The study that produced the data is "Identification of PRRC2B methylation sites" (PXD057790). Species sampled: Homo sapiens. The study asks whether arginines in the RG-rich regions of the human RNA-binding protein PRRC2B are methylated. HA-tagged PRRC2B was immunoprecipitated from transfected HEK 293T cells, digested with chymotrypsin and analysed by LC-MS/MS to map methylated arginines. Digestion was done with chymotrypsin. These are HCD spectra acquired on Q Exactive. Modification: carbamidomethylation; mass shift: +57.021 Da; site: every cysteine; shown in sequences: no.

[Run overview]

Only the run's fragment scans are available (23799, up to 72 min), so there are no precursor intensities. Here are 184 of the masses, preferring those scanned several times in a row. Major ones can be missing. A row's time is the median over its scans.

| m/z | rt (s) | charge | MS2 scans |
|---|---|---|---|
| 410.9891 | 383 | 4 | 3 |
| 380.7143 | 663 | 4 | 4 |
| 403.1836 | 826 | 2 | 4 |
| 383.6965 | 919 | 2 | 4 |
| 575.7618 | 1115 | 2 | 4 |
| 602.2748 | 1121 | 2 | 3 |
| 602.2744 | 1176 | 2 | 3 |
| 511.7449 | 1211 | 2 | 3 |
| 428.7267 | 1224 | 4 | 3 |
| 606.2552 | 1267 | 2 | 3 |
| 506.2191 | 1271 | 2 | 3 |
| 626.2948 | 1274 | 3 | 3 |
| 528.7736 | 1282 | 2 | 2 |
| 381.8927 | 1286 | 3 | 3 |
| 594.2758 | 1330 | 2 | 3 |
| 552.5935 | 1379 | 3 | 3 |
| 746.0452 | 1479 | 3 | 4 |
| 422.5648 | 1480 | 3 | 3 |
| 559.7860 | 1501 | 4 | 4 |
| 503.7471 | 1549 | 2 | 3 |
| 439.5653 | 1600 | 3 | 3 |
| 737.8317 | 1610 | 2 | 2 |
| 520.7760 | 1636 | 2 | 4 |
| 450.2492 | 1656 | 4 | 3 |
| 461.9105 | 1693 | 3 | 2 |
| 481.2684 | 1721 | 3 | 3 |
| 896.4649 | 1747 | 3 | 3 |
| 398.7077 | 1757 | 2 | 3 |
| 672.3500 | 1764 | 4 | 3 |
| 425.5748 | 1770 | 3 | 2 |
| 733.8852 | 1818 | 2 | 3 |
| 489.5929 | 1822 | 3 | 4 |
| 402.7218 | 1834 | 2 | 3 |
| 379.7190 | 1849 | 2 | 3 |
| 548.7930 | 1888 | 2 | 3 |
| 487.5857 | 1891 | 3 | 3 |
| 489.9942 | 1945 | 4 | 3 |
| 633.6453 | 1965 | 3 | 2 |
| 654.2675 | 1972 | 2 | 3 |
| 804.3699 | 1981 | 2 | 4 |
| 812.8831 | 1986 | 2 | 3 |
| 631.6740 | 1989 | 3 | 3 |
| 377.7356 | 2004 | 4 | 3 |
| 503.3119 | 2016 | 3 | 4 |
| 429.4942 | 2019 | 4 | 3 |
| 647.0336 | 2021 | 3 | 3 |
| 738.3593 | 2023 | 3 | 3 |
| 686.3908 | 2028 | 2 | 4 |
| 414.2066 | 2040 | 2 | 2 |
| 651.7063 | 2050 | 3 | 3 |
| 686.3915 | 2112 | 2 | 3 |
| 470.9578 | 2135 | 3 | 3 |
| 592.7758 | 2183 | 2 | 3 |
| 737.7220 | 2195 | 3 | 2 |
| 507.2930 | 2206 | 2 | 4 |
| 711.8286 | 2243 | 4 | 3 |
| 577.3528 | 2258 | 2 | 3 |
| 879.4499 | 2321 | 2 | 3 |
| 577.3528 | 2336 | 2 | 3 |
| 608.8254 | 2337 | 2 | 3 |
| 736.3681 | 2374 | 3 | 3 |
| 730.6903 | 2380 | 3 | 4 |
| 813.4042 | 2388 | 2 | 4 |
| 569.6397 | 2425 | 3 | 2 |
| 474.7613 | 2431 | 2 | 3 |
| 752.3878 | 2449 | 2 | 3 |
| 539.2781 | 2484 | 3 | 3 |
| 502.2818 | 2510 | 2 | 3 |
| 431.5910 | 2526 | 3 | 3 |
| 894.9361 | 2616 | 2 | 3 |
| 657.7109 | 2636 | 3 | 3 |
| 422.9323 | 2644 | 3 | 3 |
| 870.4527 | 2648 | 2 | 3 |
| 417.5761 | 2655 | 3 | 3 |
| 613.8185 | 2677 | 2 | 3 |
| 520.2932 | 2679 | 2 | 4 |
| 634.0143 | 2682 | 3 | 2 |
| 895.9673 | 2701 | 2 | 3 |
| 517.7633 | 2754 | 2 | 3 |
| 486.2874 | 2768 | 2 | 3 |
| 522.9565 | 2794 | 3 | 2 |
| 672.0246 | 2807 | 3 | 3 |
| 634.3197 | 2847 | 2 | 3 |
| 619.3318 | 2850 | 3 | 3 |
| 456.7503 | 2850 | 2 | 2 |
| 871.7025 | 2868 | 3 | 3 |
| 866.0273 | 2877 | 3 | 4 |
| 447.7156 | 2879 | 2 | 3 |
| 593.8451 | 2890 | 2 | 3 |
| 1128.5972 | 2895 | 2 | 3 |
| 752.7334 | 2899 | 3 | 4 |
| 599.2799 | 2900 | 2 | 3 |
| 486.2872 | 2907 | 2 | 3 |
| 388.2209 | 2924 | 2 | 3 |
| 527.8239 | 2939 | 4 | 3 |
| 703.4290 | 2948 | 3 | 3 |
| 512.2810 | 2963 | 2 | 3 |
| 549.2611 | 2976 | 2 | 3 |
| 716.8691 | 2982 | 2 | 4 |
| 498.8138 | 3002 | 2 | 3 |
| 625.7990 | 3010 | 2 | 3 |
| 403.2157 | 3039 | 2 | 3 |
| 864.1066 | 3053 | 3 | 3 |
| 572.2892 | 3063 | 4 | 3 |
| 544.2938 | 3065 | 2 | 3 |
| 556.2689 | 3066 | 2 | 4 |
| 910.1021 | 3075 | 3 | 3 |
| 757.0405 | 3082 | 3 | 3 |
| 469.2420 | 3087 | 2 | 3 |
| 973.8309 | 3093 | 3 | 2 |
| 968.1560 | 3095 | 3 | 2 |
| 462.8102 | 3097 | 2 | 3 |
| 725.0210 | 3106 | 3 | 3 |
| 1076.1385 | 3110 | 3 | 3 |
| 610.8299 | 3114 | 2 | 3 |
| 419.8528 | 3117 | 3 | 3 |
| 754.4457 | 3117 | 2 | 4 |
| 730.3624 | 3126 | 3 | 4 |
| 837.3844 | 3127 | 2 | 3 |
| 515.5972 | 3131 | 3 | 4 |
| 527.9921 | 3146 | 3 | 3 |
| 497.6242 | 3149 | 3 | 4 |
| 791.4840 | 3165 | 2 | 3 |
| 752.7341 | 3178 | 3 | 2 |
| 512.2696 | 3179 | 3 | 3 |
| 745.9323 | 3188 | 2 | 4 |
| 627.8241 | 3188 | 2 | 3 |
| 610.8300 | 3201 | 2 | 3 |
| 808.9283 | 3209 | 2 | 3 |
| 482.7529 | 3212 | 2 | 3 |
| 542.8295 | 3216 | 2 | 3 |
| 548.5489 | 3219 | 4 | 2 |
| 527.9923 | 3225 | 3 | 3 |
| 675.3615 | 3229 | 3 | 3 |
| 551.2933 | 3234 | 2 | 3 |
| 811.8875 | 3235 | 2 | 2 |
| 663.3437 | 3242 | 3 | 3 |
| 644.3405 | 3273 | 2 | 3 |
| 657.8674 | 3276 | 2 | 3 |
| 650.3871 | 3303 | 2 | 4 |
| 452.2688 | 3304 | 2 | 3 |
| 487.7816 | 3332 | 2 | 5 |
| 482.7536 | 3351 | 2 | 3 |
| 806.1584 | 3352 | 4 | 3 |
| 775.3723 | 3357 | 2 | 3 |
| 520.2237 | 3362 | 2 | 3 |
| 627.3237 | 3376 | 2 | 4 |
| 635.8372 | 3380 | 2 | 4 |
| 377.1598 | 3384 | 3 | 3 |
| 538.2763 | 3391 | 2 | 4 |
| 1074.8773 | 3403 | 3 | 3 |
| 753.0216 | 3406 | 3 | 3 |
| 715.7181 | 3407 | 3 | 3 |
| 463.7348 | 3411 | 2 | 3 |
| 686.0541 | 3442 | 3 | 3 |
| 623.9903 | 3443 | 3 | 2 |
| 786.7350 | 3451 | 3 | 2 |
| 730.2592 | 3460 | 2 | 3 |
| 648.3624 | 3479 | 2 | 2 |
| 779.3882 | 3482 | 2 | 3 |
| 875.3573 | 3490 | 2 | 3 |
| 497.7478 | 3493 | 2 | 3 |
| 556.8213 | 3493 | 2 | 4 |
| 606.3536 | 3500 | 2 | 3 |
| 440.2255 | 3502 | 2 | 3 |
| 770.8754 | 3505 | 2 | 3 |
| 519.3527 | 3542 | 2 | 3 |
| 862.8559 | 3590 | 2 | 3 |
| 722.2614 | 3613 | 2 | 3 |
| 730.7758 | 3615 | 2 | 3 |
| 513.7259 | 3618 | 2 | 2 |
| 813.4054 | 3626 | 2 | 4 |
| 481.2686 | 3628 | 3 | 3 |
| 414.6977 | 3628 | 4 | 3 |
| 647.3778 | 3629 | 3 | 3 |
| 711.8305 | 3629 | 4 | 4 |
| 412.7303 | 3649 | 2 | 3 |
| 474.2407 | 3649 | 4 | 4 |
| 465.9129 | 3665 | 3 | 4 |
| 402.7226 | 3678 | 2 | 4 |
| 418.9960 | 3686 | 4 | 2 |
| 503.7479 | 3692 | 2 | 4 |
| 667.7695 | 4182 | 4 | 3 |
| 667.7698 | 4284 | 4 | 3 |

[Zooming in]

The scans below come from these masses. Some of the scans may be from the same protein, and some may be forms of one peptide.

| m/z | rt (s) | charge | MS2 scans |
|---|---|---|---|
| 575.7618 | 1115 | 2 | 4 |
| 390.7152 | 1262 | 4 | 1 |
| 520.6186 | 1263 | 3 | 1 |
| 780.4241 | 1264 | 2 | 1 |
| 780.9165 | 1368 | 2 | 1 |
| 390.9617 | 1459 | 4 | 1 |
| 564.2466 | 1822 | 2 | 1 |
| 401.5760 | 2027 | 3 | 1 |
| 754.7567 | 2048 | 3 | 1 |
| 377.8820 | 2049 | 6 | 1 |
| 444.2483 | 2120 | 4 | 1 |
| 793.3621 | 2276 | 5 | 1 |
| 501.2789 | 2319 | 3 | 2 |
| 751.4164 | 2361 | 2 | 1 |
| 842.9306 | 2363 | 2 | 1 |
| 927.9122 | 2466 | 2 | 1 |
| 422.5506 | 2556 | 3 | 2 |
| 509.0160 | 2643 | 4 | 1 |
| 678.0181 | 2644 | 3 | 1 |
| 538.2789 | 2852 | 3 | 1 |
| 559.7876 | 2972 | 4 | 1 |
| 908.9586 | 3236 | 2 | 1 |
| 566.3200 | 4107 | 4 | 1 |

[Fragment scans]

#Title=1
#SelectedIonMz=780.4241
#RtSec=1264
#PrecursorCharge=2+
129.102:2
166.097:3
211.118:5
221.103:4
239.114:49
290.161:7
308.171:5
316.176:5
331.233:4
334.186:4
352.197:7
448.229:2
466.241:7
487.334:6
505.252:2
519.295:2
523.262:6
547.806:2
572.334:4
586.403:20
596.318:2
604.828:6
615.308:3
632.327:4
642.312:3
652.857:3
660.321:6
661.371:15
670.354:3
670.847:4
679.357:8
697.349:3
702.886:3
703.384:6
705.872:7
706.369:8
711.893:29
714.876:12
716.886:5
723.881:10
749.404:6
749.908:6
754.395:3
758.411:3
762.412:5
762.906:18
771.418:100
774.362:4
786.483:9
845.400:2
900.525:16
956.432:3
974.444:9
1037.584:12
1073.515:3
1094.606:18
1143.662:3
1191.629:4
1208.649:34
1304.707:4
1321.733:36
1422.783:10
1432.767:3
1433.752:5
Peak identities: 331.23 y3 | 487.33 y4 | 586.40 y5 | 786.48 y7 | 900.53 y8 | 1037.58 y9 | 519.30 y9^2+ | 1094.61 y10 | 547.81 y10^2+ | 1208.65 y11 | 604.83 y11^2+ | 1321.73 y12 | 661.37 y12^2+ | 1422.78 y13 | 711.89 y13^2+ | 239.11 b2 | 352.20 b3 | 466.24 b4 | 523.26 b5 | 660.32 b6 | 774.36 b7 | 845.40 b8 | 974.44 b9 | 1073.52 b10 | 615.31 b11^2+ | 679.36 b12^2+ | 714.88 b13^2+ | 1191.63 y11-NH3 | 596.32 y11-NH3^2+ | 1304.71 y12-NH3 | 652.86 y12-NH3^2+ | 702.89 y13-H2O^2+ | 703.38 y13-NH3^2+ | 221.10 b2-H2O | 334.19 b3-H2O | 448.23 b4-H2O | 505.25 b5-H2O | 642.31 b6-H2O | 956.43 b9-H2O | 670.35 b12-H2O^2+ | 670.85 b12-NH3^2+ | 705.87 b13-H2O^2+ | 706.37 b13-NH3^2+ | 211.12 a2 | 632.33 a6 | 771.42 precursor-H2O^2+
Candidate peptides:
* HTINGHNAEVRKAL (99%)
Source protein: Heterogeneous nuclear ribonucleoproteins A2/B1 (HNRNPA2B1, P22626)

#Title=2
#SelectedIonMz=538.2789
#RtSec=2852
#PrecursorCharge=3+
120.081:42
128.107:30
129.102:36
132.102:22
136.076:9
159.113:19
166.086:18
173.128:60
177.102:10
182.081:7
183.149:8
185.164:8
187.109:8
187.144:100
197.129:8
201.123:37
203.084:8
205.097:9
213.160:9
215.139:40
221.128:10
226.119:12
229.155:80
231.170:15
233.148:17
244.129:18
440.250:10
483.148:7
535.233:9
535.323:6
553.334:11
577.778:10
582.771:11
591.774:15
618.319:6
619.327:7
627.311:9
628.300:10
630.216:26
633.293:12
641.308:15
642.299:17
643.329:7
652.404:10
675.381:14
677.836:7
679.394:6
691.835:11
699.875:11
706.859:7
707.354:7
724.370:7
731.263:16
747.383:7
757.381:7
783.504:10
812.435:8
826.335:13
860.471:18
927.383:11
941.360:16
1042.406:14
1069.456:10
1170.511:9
Peak identities: 132.10 y1 | 231.17 y2 | 783.50 y7 | 706.86 y12^2+ | 757.38 y13^2+ | 201.12 b2 | 927.38 b8 | 691.84 b12^2+ | 213.16 y2-H2O | 173.13 a2 | 440.25 int. PVDK | 483.15 int. DDHD | 553.33 int. PVDKI | 652.40 int. PVDKIV | 120.08 immonium F | 707.35 y12^2+ 13C
Candidate peptides:
* VTFDDHDPVDKIVL (90%)
Source protein: Heterogeneous nuclear ribonucleoproteins A2/B1 (HNRNPA2B1, P22626)

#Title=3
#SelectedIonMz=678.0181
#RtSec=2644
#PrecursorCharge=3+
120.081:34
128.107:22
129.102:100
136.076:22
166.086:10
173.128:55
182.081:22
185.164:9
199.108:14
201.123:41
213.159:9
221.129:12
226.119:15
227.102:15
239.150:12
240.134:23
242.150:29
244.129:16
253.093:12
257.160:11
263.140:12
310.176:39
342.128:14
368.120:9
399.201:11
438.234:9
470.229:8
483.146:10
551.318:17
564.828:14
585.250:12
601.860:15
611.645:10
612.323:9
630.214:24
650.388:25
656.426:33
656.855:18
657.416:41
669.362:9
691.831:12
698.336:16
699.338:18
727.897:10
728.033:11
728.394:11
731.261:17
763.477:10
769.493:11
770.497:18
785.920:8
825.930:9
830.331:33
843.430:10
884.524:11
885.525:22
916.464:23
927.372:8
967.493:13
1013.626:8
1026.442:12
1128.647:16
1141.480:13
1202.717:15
Compared with scan 2, the neutral mass is about 419.22 Da heavier. Shared peaks include scan 2's b2 and b12^2+. Shifted by that mass, divided by the ion's charge: that scan's y1 to 551.32 (y4 here), y2 to 650.39 (y5 here), y7 to 1202.72 (y10 here), y12^2+ to 916.46 (y15^2+ here).
Peak identities: 182.08 y1 | 310.18 y2 | 438.23 y3 | 551.32 y4 | 650.39 y5 | 763.48 y6 | 1202.72 y10 | 601.86 y10^2+ | 727.90 y12^2+ | 916.46 y15^2+ | 201.12 b2 | 830.33 b7 | 1026.44 b9 | 1141.48 b10 | 691.83 b12^2+ | 173.13 a2 | 368.12 int. DDH | 483.15 int. DDHD | 120.08 immonium F | 136.08 immonium Y | 728.39 y12^2+ 13C
Candidate peptides:
* VTFDDHDPVDKIVLQKY (99%)
Source protein: Heterogeneous nuclear ribonucleoproteins A2/B1 (HNRNPA2B1, P22626)

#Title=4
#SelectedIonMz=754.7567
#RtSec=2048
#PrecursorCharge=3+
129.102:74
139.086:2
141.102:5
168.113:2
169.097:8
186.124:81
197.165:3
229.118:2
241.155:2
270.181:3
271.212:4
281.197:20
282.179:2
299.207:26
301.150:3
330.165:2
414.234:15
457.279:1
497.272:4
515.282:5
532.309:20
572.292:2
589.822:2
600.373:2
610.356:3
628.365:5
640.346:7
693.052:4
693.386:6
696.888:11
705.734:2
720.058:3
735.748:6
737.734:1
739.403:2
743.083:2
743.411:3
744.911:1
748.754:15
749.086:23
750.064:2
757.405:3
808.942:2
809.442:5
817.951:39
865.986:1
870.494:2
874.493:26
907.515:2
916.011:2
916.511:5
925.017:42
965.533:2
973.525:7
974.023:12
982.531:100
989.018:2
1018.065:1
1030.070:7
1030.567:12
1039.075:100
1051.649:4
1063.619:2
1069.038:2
Peak identities: 907.52 y8 | 1063.62 y9 | 532.31 y9^2+ | 589.82 y10^2+ | 640.35 y11^2+ | 696.89 y12^2+ | 817.95 y14^2+ | 874.49 y15^2+ | 925.02 y16^2+ | 982.53 y17^2+ | 1039.08 y18^2+ | 693.05 y18^3+ | 735.75 y19^3+ | 186.12 b2 | 299.21 b3 | 414.23 b4 | 515.28 b5 | 628.37 b6 | 757.41 b7 | 870.49 b8 | 744.91 y13-NH3^2+ | 808.94 y14-H2O^2+ | 809.44 y14-NH3^2+ | 865.99 y15-NH3^2+ | 916.01 y16-H2O^2+ | 916.51 y16-NH3^2+ | 973.53 y17-H2O^2+ | 974.02 y17-NH3^2+ | 1030.07 y18-H2O^2+ | 1030.57 y18-NH3^2+ | 168.11 b2-H2O | 169.10 b2-NH3 | 281.20 b3-H2O | 282.18 b3-NH3 | 141.10 b3-H2O^2+ | 497.27 b5-H2O | 610.36 b6-H2O | 739.40 b7-H2O | 271.21 a3 | 600.37 a6 | 748.75 precursor-H2O^3+ | 749.09 precursor-NH3^3+ | 229.12 int. ID | 330.17 int. IDT | 693.39 y18^3+ 13C
Candidate peptides:
* GKIDTIEIITDRQSGKKRGF (99%)
Source protein: Heterogeneous nuclear ribonucleoproteins A2/B1 (HNRNPA2B1, P22626)

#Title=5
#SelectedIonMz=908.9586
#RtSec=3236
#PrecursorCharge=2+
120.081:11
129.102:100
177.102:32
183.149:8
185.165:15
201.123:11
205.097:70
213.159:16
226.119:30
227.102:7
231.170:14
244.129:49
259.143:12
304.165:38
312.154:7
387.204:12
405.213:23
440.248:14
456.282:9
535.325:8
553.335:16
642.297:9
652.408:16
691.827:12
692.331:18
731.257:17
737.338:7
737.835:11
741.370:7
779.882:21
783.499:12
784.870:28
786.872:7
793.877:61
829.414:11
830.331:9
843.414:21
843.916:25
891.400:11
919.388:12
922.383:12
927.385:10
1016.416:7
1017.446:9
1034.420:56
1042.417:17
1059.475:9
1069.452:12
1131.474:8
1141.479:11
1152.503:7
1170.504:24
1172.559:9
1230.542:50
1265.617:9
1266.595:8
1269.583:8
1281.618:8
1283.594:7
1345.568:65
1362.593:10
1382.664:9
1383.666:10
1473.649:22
Against scan 2, the neutral mass is about 204.09 Da heavier. Recurring here: scan 2's y2 and y7. Shifted by that mass, divided by the ion's charge: scan 2's b2 to 405.21 (b4 here), b8 to 1131.47 (b10 here), b12^2+ to 793.88 (b14^2+ here).
Peak identities: 231.17 y2 | 783.50 y7 | 205.10 b2 | 304.17 b3 | 405.21 b4 | 919.39 b8 | 1034.42 b9 | 1131.47 b10 | 1230.54 b11 | 1345.57 b12 | 737.34 b13^2+ | 793.88 b14^2+ | 843.41 b15^2+ | 213.16 y2-H2O | 387.20 b4-H2O | 1016.42 b9-H2O | 784.87 b14-H2O^2+ | 177.10 a2 | 891.40 a8 | 201.12 int. VT | 244.13 int. DK | 312.15 int. DPV | 440.25 int. PVDK | 456.28 int. VDKI | 553.34 int. PVDKI | 120.08 immonium F | 737.84 b13^2+ 13C | 843.92 b15^2+ 13C
Candidate peptides:
* GFVTFDDHDPVDKIVL (99%)
Source protein: Heterogeneous nuclear ribonucleoproteins A2/B1 (HNRNPA2B1, P22626)

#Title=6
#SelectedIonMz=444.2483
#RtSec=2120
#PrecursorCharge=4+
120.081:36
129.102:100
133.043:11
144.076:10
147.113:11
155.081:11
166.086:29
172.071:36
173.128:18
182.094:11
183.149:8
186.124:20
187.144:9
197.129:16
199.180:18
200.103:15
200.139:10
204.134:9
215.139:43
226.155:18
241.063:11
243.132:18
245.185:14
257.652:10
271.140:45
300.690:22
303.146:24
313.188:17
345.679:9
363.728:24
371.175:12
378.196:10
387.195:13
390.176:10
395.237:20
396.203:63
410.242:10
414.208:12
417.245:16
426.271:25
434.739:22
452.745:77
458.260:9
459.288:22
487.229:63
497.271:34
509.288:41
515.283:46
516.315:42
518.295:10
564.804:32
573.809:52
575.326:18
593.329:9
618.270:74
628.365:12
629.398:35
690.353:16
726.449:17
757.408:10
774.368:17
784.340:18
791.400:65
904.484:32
Against scan 4, the neutral mass is about 488.28 Da lighter. Shared peaks include scan 4's b2, b5, b6 and b7. Moved by the same mass, divided by the ion's charge: that scan's y9 to 575.33 (y5 here), y10^2+ to 345.68 (y6^2+ here), y11^2+ to 396.20 (y7^2+ here), y12^2+ to 452.75 (y8^2+ here), y14^2+ to 573.81 (y10^2+ here).
Peak identities: 147.11 y1 | 204.13 y2 | 575.33 y5 | 690.35 y6 | 345.68 y6^2+ | 791.40 y7 | 396.20 y7^2+ | 904.48 y8 | 452.75 y8^2+ | 509.29 y9^2+ | 573.81 y10^2+ | 186.12 b2 | 515.28 b5 | 628.37 b6 | 757.41 b7 | 129.10 y1-H2O | 774.37 y7-NH3 | 387.20 y7-H2O^2+ | 564.80 y10-H2O^2+ | 497.27 b5-H2O | 458.26 int. KIDT | 487.23 int. DRQS
Candidate peptides:
* GKIDTIEIITDRQSGK (99%)
Source protein: Heterogeneous nuclear ribonucleoproteins A2/B1 (HNRNPA2B1, P22626)

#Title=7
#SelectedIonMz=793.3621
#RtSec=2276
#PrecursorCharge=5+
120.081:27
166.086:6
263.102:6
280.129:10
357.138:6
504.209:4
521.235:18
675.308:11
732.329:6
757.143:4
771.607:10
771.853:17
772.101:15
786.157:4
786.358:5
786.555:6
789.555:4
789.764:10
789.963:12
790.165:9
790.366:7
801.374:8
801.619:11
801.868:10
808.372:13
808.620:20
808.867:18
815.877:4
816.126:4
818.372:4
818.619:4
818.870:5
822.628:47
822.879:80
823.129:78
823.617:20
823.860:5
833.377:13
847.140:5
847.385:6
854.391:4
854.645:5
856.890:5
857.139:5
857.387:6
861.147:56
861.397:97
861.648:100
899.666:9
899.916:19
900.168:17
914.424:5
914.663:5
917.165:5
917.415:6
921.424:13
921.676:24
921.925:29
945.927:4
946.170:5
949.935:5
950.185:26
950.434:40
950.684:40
Peak identities: 166.09 y1 | 280.13 y2 | 521.24 y5 | 675.31 y7 | 732.33 y8 | 833.38 b23^3+ | 914.42 b25^3+ | 263.10 y2-NH3 | 504.21 y5-NH3 | 861.40 y9-H2O | 789.56 precursor-H2O^5+ | 120.08 immonium F
Candidate peptides:
* SRQEMQEVQSSRSGRGGNFGFGDSRGGGGNFGPGPGSNF at M+1 (60%)
* something else (40%)
Source protein: Heterogeneous nuclear ribonucleoproteins A2/B1 (HNRNPA2B1, P22626), if the peptide is right

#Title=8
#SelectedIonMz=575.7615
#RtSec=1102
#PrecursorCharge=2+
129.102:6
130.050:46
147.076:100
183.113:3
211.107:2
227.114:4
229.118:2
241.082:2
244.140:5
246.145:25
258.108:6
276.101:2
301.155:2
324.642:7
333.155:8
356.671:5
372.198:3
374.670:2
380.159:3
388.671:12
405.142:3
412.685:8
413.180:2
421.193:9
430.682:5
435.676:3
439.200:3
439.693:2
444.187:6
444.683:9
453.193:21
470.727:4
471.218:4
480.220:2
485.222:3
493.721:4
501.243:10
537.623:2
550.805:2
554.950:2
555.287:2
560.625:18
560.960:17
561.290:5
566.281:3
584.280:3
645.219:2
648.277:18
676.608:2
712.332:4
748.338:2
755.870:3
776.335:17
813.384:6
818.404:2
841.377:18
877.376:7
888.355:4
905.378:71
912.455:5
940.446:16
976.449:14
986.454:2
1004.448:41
Peak identities: 147.08 y1 | 246.15 y2 | 244.14 b2 | 372.20 b3 | 501.24 b4 | 648.28 b5 | 324.64 b5^2+ | 776.34 b6 | 388.67 b6^2+ | 905.38 b7 | 453.19 b7^2+ | 1004.45 b8 | 130.05 y1-NH3 | 229.12 y2-NH3 | 227.11 b2-NH3 | 584.28 b5-CH4SO | 712.33 b6-CH4SO | 380.16 b6-NH3^2+ | 841.38 b7-CH4SO | 888.36 b7-NH3 | 444.19 b7-H2O^2+ | 444.68 b7-NH3^2+ | 940.45 b8-CH4SO | 493.72 b8-H2O^2+ | 748.34 a6 | 976.45 a8 | 258.11 int. QE | 276.10 int. M[Oxidation]Q | 405.14 int. QEM[Oxidation]
Candidate peptides:
* SRQEM[Oxidation]QEVQ (99%)
Source protein: Heterogeneous nuclear ribonucleoproteins A2/B1 (HNRNPA2B1, P22626)

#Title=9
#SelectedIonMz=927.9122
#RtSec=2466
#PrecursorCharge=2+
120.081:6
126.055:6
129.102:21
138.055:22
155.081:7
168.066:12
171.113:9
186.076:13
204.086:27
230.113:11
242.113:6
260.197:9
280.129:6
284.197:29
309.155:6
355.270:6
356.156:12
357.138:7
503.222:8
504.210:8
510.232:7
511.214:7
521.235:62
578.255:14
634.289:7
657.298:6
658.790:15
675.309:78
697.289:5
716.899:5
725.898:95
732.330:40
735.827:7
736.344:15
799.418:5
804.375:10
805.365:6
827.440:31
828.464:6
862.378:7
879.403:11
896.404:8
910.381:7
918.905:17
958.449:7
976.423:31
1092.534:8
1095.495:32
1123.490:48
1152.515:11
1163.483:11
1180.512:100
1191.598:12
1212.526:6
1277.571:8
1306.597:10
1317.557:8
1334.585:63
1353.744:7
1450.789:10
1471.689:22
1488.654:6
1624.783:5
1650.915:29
Peak identities: 280.13 y2 | 521.24 y5 | 578.26 y6 | 675.31 y7 | 732.33 y8 | 879.40 y9 | 634.29 b6 | 805.37 b9 | 862.38 b10 | 976.42 b11 | 1123.49 b12 | 1180.51 b13 | 1277.57 b14 | 1334.59 b15 | 1488.65 b17 | 503.22 y5-H2O | 504.21 y5-NH3 | 657.30 y7-H2O | 1163.48 b13-NH3 | 1317.56 b15-NH3 | 658.79 b15-H2O^2+ | 735.83 b17-H2O^2+ | 1095.50 a12 | 1152.52 a13 | 1306.60 a15 | 918.91 precursor-H2O^2+ | 155.08 int. GP | 242.11 int. PGS | 309.16 int. GPGP | 356.16 int. PGSN | 510.23 int. PGPGSN | 120.08 immonium F
Candidate peptides:
* GFGDSR[Methyl]GGGGNFGPGPGSNF (75%)
* GFGD[Methyl]SRGGGGNFGPGPGSNF (5%)
* something else (20%)
Positional isomers that this scan does not fully resolve.
Source protein: Heterogeneous nuclear ribonucleoproteins A2/B1 (HNRNPA2B1, P22626), if the peptide is right

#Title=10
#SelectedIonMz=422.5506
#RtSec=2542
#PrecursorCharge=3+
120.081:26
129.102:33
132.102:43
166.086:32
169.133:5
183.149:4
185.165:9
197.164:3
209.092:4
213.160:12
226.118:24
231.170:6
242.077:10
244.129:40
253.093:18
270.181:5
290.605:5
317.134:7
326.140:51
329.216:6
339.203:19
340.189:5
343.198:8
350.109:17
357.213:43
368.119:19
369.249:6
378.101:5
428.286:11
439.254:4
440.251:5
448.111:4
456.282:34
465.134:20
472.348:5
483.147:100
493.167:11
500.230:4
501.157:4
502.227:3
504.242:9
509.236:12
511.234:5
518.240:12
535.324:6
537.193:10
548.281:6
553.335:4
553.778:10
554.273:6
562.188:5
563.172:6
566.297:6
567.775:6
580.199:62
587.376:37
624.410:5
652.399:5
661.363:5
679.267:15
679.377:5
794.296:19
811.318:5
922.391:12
Relative to scan 2, the neutral mass is about 347.18 Da lighter. Shared peaks include scan 2's y1 and y2. Shifted by that mass, divided by the ion's charge: that scan's b8 to 580.20 (b5 here), b12^2+ to 518.24 (b9^2+ here).
Peak identities: 132.10 y1 | 231.17 y2 | 472.35 y4 | 587.38 y5 | 368.12 b3 | 483.15 b4 | 242.08 b4^2+ | 580.20 b5 | 290.61 b5^2+ | 679.27 b6 | 794.30 b7 | 922.39 b8 | 518.24 b9^2+ | 567.78 b10^2+ | 213.16 y2-H2O | 350.11 b3-H2O | 465.13 b4-H2O | 562.19 b5-H2O | 509.24 b9-H2O^2+ | 244.13 int. DK | 253.09 int. DH | 343.20 int. VDK | 357.21 int. DKI | 440.25 int. PVDK | 456.28 int. VDKI | 553.34 int. PVDKI | 652.40 int. PVDKIV
Candidate peptides:
* DDHDPVDKIVL (99%)
Source protein: Heterogeneous nuclear ribonucleoproteins A2/B1 (HNRNPA2B1, P22626)

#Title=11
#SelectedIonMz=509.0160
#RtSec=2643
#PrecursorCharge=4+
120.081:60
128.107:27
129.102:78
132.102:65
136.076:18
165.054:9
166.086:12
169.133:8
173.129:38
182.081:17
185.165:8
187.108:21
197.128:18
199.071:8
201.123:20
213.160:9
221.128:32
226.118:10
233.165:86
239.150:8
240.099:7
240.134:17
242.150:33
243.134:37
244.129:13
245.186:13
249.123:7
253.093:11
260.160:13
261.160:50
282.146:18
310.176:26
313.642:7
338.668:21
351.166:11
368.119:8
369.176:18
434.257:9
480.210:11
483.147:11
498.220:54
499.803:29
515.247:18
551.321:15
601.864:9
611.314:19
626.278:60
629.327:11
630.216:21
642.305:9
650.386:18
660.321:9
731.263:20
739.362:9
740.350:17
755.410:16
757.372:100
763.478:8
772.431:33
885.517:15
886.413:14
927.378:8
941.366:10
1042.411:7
Peak identities: 182.08 y1 | 310.18 y2 | 551.32 y4 | 650.39 y5 | 763.48 y6 | 601.86 y10^2+ | 611.31 y15^3+ | 201.12 b2 | 927.38 b8 | 626.28 b11-H2O^2+ | 173.13 a2 | 368.12 int. DDH | 483.15 int. DDHD | 120.08 immonium F | 136.08 immonium Y
Candidate peptides:
* VTFDDHDPVDKIVLQKY at M+1 (99%)
Source protein: Heterogeneous nuclear ribonucleoproteins A2/B1 (HNRNPA2B1, P22626)

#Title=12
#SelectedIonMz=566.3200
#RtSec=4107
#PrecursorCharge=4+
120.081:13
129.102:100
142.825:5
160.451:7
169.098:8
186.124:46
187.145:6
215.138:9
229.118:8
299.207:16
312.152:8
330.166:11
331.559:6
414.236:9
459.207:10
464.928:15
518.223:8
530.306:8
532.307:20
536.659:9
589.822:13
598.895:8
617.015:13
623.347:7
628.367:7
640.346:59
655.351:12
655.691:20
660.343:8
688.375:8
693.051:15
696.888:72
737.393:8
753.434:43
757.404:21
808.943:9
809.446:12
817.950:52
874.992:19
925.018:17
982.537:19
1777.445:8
Same neutral mass as scan 4, in a different charge state, but 34 min later. The peaks in common include that scan's y9^2+, y10^2+, y11^2+, y12^2+, y14^2+, y16^2+, y17^2+ and y18^3+.
Peak identities: 532.31 y9^2+ | 589.82 y10^2+ | 640.35 y11^2+ | 696.89 y12^2+ | 464.93 y12^3+ | 753.43 y13^2+ | 817.95 y14^2+ | 925.02 y16^2+ | 617.02 y16^3+ | 982.54 y17^2+ | 655.35 y17^3+ | 693.05 y18^3+ | 186.12 b2 | 299.21 b3 | 414.24 b4 | 628.37 b6 | 757.40 b7 | 688.38 y12-NH3^2+ | 808.94 y14-H2O^2+ | 809.45 y14-NH3^2+ | 169.10 b2-NH3 | 187.15 int. TI-CO | 215.14 int. TI | 229.12 int. ID | 312.15 int. IDT-H2O | 330.17 int. IDT | 459.21 int. DTIE | 120.08 immonium F | 655.69 y17^3+ 13C
Candidate peptides:
* GKIDTIEIITDRQSGKKRGF (90%)
Source protein: Heterogeneous nuclear ribonucleoproteins A2/B1 (HNRNPA2B1, P22626)

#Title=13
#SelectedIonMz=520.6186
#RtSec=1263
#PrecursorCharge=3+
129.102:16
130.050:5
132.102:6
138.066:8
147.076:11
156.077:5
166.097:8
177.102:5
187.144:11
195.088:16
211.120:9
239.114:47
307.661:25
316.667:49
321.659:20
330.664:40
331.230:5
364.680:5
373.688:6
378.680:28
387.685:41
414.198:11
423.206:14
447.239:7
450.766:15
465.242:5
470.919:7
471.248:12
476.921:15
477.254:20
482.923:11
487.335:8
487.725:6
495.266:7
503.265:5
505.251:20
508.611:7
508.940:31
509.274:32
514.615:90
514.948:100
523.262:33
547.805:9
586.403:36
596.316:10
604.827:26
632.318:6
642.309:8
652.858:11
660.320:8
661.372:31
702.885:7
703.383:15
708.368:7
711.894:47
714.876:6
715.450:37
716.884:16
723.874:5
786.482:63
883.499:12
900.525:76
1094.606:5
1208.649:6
Same neutral mass as scan 1, in a different charge state and at about the same time. Shared peaks include scan 1's y7, y8, y10, y10^2+, y11, y11^2+, y12^2+ and y13^2+.
Peak identities: 132.10 y1 | 331.23 y3 | 487.34 y4 | 586.40 y5 | 715.45 y6 | 786.48 y7 | 900.53 y8 | 450.77 y8^2+ | 1094.61 y10 | 547.81 y10^2+ | 1208.65 y11 | 604.83 y11^2+ | 661.37 y12^2+ | 711.89 y13^2+ | 239.11 b2 | 523.26 b5 | 660.32 b6 | 330.66 b6^2+ | 387.69 b7^2+ | 423.21 b8^2+ | 487.73 b9^2+ | 714.88 b13^2+ | 883.50 y8-NH3 | 596.32 y11-NH3^2+ | 652.86 y12-NH3^2+ | 702.89 y13-H2O^2+ | 703.38 y13-NH3^2+ | 505.25 b5-H2O | 642.31 b6-H2O | 321.66 b6-H2O^2+ | 378.68 b7-H2O^2+ | 414.20 b8-H2O^2+ | 211.12 a2 | 495.27 a5 | 514.62 precursor-H2O^3+ | 514.95 precursor-NH3^3+ | 195.09 int. GH
Candidate peptides:
* HTINGHNAEVRKAL (99%)
Source protein: Heterogeneous nuclear ribonucleoproteins A2/B1 (HNRNPA2B1, P22626)

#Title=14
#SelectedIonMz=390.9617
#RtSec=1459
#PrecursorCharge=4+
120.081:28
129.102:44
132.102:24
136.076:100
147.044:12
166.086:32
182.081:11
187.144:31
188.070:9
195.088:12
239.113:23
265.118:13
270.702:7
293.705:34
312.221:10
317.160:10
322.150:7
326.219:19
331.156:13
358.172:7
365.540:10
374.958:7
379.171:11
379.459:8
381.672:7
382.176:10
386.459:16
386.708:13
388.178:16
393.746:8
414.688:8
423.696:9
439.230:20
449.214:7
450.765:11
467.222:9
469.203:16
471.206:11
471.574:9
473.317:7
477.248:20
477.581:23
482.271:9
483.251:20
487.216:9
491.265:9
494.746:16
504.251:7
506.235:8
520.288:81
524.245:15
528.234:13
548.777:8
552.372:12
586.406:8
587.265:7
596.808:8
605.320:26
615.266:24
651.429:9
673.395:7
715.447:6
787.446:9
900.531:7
Against scan 13, this peptide measures about 0.98 Da heavier. Shared peaks include scan 13's b2, y1, y5, y6, y8 and y8^2+. Shifted by that mass, divided by the ion's charge: scan 13's b5 to 524.25, b6^2+ to 331.16, b7^2+ to 388.18, b8^2+ to 423.70, y11^2+ to 605.32.
Peak identities: 132.10 y1 | 586.41 y5 | 293.71 y5^2+ | 715.45 y6 | 393.75 y7^2+ | 900.53 y8 | 450.77 y8^2+ | 365.54 y10^3+ | 605.32 y11^2+ | 239.11 b2 | 467.22 b4 | 524.25 b5 | 331.16 b6^2+ | 388.18 b7^2+ | 423.70 b8^2+ | 477.25 b13^3+ | 596.81 y11-NH3^2+ | 449.21 b4-H2O | 506.24 b5-H2O | 322.15 b6-H2O^2+ | 379.17 b7-H2O^2+ | 414.69 b8-H2O^2+ | 439.23 a4 | 386.46 precursor-H2O^4+ | 386.71 precursor-NH3^4+ | 477.58 b13^3+ 13C
Candidate peptides:
* HTIN[Deamidated]GHNAEVRKAL (99%)
Source protein: Heterogeneous nuclear ribonucleoproteins A2/B1 (HNRNPA2B1, P22626)

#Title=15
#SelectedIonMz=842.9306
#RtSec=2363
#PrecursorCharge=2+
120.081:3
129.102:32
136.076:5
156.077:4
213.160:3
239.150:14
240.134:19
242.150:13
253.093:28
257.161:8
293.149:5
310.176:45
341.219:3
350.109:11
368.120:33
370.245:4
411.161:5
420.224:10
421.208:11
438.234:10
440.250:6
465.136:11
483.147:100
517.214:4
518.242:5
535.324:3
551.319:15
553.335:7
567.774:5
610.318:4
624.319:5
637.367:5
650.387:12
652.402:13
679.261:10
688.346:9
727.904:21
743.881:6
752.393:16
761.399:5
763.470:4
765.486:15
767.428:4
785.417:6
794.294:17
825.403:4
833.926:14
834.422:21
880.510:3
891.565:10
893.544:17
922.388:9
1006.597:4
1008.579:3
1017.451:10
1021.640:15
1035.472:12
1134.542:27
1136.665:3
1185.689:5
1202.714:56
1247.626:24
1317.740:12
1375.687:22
Relative to scan 3, this peptide measures about 347.19 Da lighter. Shared peaks include that scan's y2, y3, y4, y5, y6, y10 and y12^2+. Shifted by that mass, divided by the ion's charge: that scan's b7 to 483.15 (b4 here), b10 to 794.29 (b7 here), b12^2+ to 518.24 (b9^2+ here).
Peak identities: 310.18 y2 | 438.23 y3 | 551.32 y4 | 650.39 y5 | 763.47 y6 | 891.57 y7 | 1006.60 y8 | 553.34 y9^2+ | 1202.71 y10 | 1317.74 y11 | 727.90 y12^2+ | 785.42 y13^2+ | 368.12 b3 | 483.15 b4 | 794.29 b7 | 922.39 b8 | 1035.47 b9 | 518.24 b9^2+ | 1134.54 b10 | 567.77 b10^2+ | 1247.63 b11 | 624.32 b11^2+ | 1375.69 b12 | 688.35 b12^2+ | 752.39 b13^2+ | 293.15 y2-NH3 | 420.22 y3-H2O | 421.21 y3-NH3 | 1185.69 y10-NH3 | 350.11 b3-H2O | 465.14 b4-H2O | 743.88 b13-NH3^2+ | 833.93 precursor-H2O^2+ | 834.42 precursor-NH3^2+ | 213.16 int. IV | 242.15 int. LQ | 253.09 int. DH | 257.16 int. QK | 341.22 int. VLQ | 370.25 int. LQK | 440.25 int. PVDK | 652.40 int. PVDKIV | 136.08 immonium Y
Candidate peptides:
* DDHDPVDKIVLQKY (99%)
Source protein: Heterogeneous nuclear ribonucleoproteins A2/B1 (HNRNPA2B1, P22626)

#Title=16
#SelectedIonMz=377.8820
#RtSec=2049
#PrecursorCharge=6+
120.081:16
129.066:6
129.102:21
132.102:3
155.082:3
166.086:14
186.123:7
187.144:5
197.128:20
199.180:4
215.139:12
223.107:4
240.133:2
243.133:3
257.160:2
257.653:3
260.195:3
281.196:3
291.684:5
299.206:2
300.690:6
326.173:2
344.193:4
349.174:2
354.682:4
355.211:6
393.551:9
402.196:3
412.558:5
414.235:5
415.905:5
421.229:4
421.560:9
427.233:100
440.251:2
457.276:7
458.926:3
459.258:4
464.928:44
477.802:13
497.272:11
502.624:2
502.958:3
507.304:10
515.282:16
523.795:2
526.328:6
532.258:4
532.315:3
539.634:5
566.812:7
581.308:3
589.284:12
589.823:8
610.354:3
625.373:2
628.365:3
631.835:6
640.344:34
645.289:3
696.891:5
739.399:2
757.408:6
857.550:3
The same neutral mass as scan 4, in a different charge state and at about the same time. Shared peaks include scan 4's b4, b5, b6, b7, y9^2+, y10^2+, y11^2+ and y12^2+.
Peak identities: 166.09 y1 | 223.11 y2 | 507.30 y4 | 532.32 y9^2+ | 355.21 y9^3+ | 589.82 y10^2+ | 393.55 y10^3+ | 640.34 y11^2+ | 427.23 y11^3+ | 696.89 y12^2+ | 464.93 y12^3+ | 502.62 y13^3+ | 186.12 b2 | 299.21 b3 | 414.24 b4 | 515.28 b5 | 628.37 b6 | 757.41 b7 | 523.80 y9-NH3^2+ | 581.31 y10-NH3^2+ | 631.84 y11-NH3^2+ | 281.20 b3-H2O | 497.27 b5-H2O | 610.35 b6-H2O | 739.40 b7-H2O | 187.14 int. TI-CO | 197.13 int. TI-H2O | 215.14 int. TI | 243.13 int. IE | 120.08 immonium F | 502.96 y13^3+ 13C
Candidate peptides:
* GKIDTIEIITDRQSGKKRGF (99%)
Source protein: Heterogeneous nuclear ribonucleoproteins A2/B1 (HNRNPA2B1, P22626)

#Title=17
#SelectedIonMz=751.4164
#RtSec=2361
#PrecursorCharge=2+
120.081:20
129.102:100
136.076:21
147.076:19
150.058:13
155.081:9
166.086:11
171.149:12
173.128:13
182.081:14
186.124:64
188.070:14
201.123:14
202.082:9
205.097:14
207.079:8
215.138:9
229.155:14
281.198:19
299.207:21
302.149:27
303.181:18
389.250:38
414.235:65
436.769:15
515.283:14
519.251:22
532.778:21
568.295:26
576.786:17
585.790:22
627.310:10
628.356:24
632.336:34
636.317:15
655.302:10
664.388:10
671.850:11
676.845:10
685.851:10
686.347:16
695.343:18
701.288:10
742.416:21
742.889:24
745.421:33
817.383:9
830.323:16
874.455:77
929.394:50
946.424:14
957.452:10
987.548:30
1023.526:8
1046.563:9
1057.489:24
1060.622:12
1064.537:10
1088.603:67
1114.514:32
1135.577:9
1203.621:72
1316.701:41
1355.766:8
Relative to scan 6, the neutral mass is about 272.15 Da lighter. Shared peaks include that scan's b2 and b5. Shifted by that mass: scan 6's y5 to 303.18 (y2 here), y7 to 519.25 (y4 here), y8 to 632.34 (y5 here).
Peak identities: 147.08 y1 | 303.18 y2 | 519.25 y4 | 632.34 y5 | 745.42 y6 | 874.46 y7 | 987.55 y8 | 1088.60 y9 | 1203.62 y10 | 1316.70 y11 | 186.12 b2 | 299.21 b3 | 414.24 b4 | 515.28 b5 | 1355.77 b12 | 281.20 b3-H2O | 742.42 precursor-H2O^2+ | 215.14 int. TI
Candidate peptides:
* GKIDTIEIITDRQ (99%)
Source protein: Heterogeneous nuclear ribonucleoproteins A2/B1 (HNRNPA2B1, P22626)

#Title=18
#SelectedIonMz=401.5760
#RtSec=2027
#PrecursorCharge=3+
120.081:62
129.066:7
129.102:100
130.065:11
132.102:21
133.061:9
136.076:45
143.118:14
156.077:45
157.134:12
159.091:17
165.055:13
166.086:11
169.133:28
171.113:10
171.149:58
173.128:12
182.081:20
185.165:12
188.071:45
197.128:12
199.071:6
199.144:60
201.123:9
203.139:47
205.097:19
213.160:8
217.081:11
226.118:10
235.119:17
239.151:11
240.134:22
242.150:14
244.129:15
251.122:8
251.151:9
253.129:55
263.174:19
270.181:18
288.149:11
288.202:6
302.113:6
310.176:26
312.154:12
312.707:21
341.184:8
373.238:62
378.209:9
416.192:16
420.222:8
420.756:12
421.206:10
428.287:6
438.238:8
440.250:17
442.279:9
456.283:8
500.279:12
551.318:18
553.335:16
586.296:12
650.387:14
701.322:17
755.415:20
Compared with scan 15, the neutral mass is about 482.14 Da lighter. Shared peaks include that scan's y2, y3, y4 and y5. Shifted by that mass: that scan's b7 to 312.15 (b3 here), b8 to 440.25 (b4 here), b9 to 553.34 (b5 here).
Peak identities: 182.08 y1 | 310.18 y2 | 438.24 y3 | 551.32 y4 | 650.39 y5 | 197.13 b2 | 312.15 b3 | 440.25 b4 | 553.34 b5 | 420.22 y3-H2O | 421.21 y3-NH3 | 169.13 a2 | 136.08 immonium Y
Candidate peptides:
* PVDKIVLQKY (99%)
Source protein: Heterogeneous nuclear ribonucleoproteins A2/B1 (HNRNPA2B1, P22626)

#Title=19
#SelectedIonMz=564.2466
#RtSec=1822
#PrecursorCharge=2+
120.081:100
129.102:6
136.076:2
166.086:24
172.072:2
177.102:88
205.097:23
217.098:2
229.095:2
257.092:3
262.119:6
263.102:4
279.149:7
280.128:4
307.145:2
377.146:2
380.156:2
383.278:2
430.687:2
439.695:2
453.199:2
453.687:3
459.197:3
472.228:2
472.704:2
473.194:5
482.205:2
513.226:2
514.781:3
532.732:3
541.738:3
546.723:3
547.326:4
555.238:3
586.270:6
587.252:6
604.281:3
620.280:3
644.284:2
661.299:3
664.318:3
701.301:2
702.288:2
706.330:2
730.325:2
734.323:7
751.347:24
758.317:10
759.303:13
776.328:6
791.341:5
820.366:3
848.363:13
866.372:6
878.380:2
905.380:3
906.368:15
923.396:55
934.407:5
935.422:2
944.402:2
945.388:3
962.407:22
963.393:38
Peak identities: 166.09 y1 | 280.13 y2 | 664.32 y7 | 751.35 y8 | 866.37 y9 | 923.40 y10 | 205.10 b2 | 262.12 b3 | 377.15 b4 | 620.28 b6 | 734.32 b8 | 791.34 b9 | 848.36 b10 | 962.41 b11 | 263.10 y2-NH3 | 905.38 y10-H2O | 906.37 y10-NH3 | 453.20 y10-H2O^2+ | 453.69 y10-NH3^2+ | 944.40 b11-H2O | 945.39 b11-NH3 | 472.70 b11-H2O^2+ | 473.19 b11-NH3^2+ | 177.10 a2 | 706.33 a8 | 820.37 a10 | 934.41 a11 | 555.24 precursor-H2O^2+ | 172.07 int. GN | 229.10 int. GGN | 120.08 immonium F
Candidate peptides:
* GFGDSRGGGGNF (99%)
Source protein: Heterogeneous nuclear ribonucleoproteins A2/B1 (HNRNPA2B1, P22626)

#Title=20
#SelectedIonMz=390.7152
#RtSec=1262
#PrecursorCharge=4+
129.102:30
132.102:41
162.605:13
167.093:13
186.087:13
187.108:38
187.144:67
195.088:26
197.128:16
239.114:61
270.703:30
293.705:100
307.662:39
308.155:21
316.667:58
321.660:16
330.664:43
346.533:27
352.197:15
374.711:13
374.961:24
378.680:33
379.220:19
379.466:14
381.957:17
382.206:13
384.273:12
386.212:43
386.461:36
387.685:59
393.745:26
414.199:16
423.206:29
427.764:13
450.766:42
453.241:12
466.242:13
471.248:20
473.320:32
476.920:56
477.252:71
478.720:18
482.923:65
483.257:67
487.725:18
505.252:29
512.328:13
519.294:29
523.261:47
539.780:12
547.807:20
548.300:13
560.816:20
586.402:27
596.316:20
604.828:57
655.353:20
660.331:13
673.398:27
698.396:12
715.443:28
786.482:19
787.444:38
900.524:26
The same neutral mass as scan 1, at another charge and at about the same time. Shared peaks include scan 1's b4, b5, y5, y7, y8, y9^2+, y10^2+ and y11^2+.
Peak identities: 132.10 y1 | 586.40 y5 | 293.71 y5^2+ | 715.44 y6 | 786.48 y7 | 393.75 y7^2+ | 900.52 y8 | 450.77 y8^2+ | 519.29 y9^2+ | 346.53 y9^3+ | 547.81 y10^2+ | 604.83 y11^2+ | 239.11 b2 | 352.20 b3 | 466.24 b4 | 523.26 b5 | 330.66 b6^2+ | 387.69 b7^2+ | 423.21 b8^2+ | 487.73 b9^2+ | 453.24 b12^3+ | 476.92 b13^3+ | 596.32 y11-NH3^2+ | 505.25 b5-H2O | 321.66 b6-H2O^2+ | 378.68 b7-H2O^2+ | 414.20 b8-H2O^2+ | 478.72 b9-H2O^2+ | 386.21 precursor-H2O^4+ | 386.46 precursor-NH3^4+ | 167.09 int. GH-CO | 186.09 int. NA | 195.09 int. GH | 384.27 int. VRK | 477.25 b13^3+ 13C
Candidate peptides:
* HTINGHNAEVRKAL (99%)
Source protein: Heterogeneous nuclear ribonucleoproteins A2/B1 (HNRNPA2B1, P22626)

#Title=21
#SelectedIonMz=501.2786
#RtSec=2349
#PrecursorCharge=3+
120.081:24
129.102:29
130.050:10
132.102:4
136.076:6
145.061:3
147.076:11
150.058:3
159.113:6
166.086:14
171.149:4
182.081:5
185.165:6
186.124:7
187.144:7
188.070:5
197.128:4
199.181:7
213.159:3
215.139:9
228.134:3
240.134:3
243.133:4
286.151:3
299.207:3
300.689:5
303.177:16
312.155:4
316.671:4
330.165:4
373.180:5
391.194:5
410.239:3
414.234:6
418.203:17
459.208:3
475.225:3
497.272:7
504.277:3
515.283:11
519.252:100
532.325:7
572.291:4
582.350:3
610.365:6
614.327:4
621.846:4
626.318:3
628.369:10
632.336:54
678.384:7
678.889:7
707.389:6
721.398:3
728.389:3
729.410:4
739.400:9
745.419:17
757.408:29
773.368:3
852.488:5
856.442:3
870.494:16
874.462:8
The same neutral mass as scan 17, at another charge and at about the same time. Recurring here: that scan's b4, b5, y1, y2, y4, y5, y6 and y7.
Peak identities: 147.08 y1 | 303.18 y2 | 418.20 y3 | 519.25 y4 | 632.34 y5 | 316.67 y5^2+ | 745.42 y6 | 874.46 y7 | 186.12 b2 | 299.21 b3 | 414.23 b4 | 515.28 b5 | 628.37 b6 | 757.41 b7 | 870.49 b8 | 678.38 b12^2+ | 130.05 y1-NH3 | 286.15 y2-NH3 | 614.33 y5-H2O | 728.39 y6-NH3 | 497.27 b5-H2O | 739.40 b7-H2O | 852.49 b8-H2O | 729.41 a7 | 187.14 int. TI-CO | 197.13 int. TI-H2O | 215.14 int. TI | 243.13 int. IE | 312.16 int. IDT-H2O | 330.17 int. IDT | 373.18 int. TDR | 459.21 int. DTIE | 678.89 b12^2+ 13C
Candidate peptides:
* GKIDTIEIITDRQ (99%)
Source protein: Heterogeneous nuclear ribonucleoproteins A2/B1 (HNRNPA2B1, P22626)

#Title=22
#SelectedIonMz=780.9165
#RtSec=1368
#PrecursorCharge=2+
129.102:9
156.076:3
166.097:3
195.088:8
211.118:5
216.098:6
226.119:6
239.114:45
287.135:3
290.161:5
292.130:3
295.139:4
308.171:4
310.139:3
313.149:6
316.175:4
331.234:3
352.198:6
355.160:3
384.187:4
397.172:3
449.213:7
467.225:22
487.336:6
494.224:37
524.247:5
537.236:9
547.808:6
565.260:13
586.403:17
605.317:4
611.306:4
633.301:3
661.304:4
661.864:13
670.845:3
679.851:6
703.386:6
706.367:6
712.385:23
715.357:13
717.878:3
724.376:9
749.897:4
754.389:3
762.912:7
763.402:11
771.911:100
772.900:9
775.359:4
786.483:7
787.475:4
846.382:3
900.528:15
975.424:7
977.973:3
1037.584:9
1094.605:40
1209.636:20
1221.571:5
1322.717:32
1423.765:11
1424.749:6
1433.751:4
Same neutral mass as scan 14, at another charge, but 2 min earlier. The peaks in common include scan 14's b2, b4, b5, y5, y8 and y11^2+.
Peak identities: 331.23 y3 | 487.34 y4 | 586.40 y5 | 786.48 y7 | 900.53 y8 | 1037.58 y9 | 1094.61 y10 | 547.81 y10^2+ | 1209.64 y11 | 605.32 y11^2+ | 1322.72 y12 | 661.86 y12^2+ | 1423.77 y13 | 712.39 y13^2+ | 239.11 b2 | 352.20 b3 | 467.23 b4 | 524.25 b5 | 661.30 b6 | 846.38 b8 | 975.42 b9 | 679.85 b12^2+ | 703.39 y13-H2O^2+ | 449.21 b4-H2O | 670.85 b12-H2O^2+ | 706.37 b13-H2O^2+ | 211.12 a2 | 771.91 precursor-H2O^2+ | 195.09 int. GH
Candidate peptides:
* HTIN[Deamidated]GHNAEVRKAL (99%)
Source protein: Heterogeneous nuclear ribonucleoproteins A2/B1 (HNRNPA2B1, P22626)

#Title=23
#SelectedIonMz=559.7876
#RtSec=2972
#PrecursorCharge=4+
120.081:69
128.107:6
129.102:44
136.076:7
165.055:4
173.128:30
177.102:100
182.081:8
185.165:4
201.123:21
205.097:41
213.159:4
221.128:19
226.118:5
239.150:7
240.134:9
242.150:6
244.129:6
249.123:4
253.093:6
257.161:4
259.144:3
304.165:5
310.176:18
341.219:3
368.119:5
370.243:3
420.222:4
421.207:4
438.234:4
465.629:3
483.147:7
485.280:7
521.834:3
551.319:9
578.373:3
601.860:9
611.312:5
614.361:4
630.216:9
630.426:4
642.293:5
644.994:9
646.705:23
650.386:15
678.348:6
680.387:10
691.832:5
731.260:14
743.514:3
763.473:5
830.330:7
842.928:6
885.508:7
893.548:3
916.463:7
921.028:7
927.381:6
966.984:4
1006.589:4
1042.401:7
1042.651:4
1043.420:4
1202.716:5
Relative to scan 3, this peptide measures about 204.09 Da heavier. The peaks in common include that scan's y2, y3, y4, y5, y6, y10, y10^2+ and y15^2+.
Peak identities: 182.08 y1 | 310.18 y2 | 438.23 y3 | 551.32 y4 | 650.39 y5 | 763.47 y6 | 1006.59 y8 | 1202.72 y10 | 601.86 y10^2+ | 842.93 y14^2+ | 916.46 y15^2+ | 611.31 y15^3+ | 966.98 y16^2+ | 644.99 y16^3+ | 205.10 b2 | 304.17 b3 | 420.22 y3-H2O | 421.21 y3-NH3 | 177.10 a2 | 173.13 int. VT-CO | 185.17 int. IV-CO | 201.12 int. VT | 213.16 int. IV | 221.13 int. TF-CO | 242.15 int. LQ | 244.13 int. DK | 249.12 int. TF | 253.09 int. DH | 257.16 int. QK | 341.22 int. VLQ | 368.12 int. DDH | 370.24 int. LQK | 483.15 int. DDHD | 120.08 immonium F | 136.08 immonium Y
Candidate peptides:
* GFVTFDDHDPVDKIVLQKY (99%)
Source protein: Heterogeneous nuclear ribonucleoproteins A2/B1 (HNRNPA2B1, P22626)

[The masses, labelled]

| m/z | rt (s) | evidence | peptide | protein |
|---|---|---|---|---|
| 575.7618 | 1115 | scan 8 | SRQEM[Oxidation]QEVQ | HNRNPA2B1 |
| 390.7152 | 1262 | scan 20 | HTINGHNAEVRKAL | HNRNPA2B1 |
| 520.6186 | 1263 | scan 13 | HTINGHNAEVRKAL | HNRNPA2B1 |
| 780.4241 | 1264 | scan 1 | HTINGHNAEVRKAL | HNRNPA2B1 |
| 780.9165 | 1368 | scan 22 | HTIN[Deamidated]GHNAEVRKAL | HNRNPA2B1 |
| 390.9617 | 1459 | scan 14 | HTIN[Deamidated]GHNAEVRKAL | HNRNPA2B1 |
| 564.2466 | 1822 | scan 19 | GFGDSRGGGGNF | HNRNPA2B1 |
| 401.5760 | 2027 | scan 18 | PVDKIVLQKY | HNRNPA2B1 |
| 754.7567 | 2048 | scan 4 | GKIDTIEIITDRQSGKKRGF | HNRNPA2B1 |
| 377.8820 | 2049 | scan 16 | GKIDTIEIITDRQSGKKRGF | HNRNPA2B1 |
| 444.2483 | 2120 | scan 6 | GKIDTIEIITDRQSGK | HNRNPA2B1 |
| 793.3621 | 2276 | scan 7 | SRQEMQEVQSSRSGRGGNFGFGDSRGGGGNFGPGPGSNF at M+1 (uncertain) | HNRNPA2B1, if the peptide is right |
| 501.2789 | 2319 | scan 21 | GKIDTIEIITDRQ | HNRNPA2B1 |
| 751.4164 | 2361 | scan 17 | GKIDTIEIITDRQ | HNRNPA2B1 |
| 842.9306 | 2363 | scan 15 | DDHDPVDKIVLQKY | HNRNPA2B1 |
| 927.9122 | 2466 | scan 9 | GFGDSR[Methyl]GGGGNFGPGPGSNF (uncertain) | HNRNPA2B1, if the peptide is right |
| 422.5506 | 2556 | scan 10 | DDHDPVDKIVL | HNRNPA2B1 |
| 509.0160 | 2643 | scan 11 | VTFDDHDPVDKIVLQKY at M+1 | HNRNPA2B1 |
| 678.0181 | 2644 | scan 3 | VTFDDHDPVDKIVLQKY | HNRNPA2B1 |
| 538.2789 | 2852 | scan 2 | VTFDDHDPVDKIVL | HNRNPA2B1 |
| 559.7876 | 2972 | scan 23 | GFVTFDDHDPVDKIVLQKY | HNRNPA2B1 |
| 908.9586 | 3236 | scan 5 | GFVTFDDHDPVDKIVL | HNRNPA2B1 |
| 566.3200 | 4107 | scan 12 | GKIDTIEIITDRQSGKKRGF | HNRNPA2B1 |

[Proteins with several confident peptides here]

- Scans 1, 2, 3, 4, 5, 6, 8, 10, 11, 12, 13, 14, 15, 16, 17, 18, 19, 20, 21, 22 and 23: 13 peptides of Heterogeneous nuclear ribonucleoproteins A2/B1 (HNRNPA2B1, P22626). These scans cover residues 136-197 and 208-219 of its 353 residues. Scans 7 and 9 may belong here too.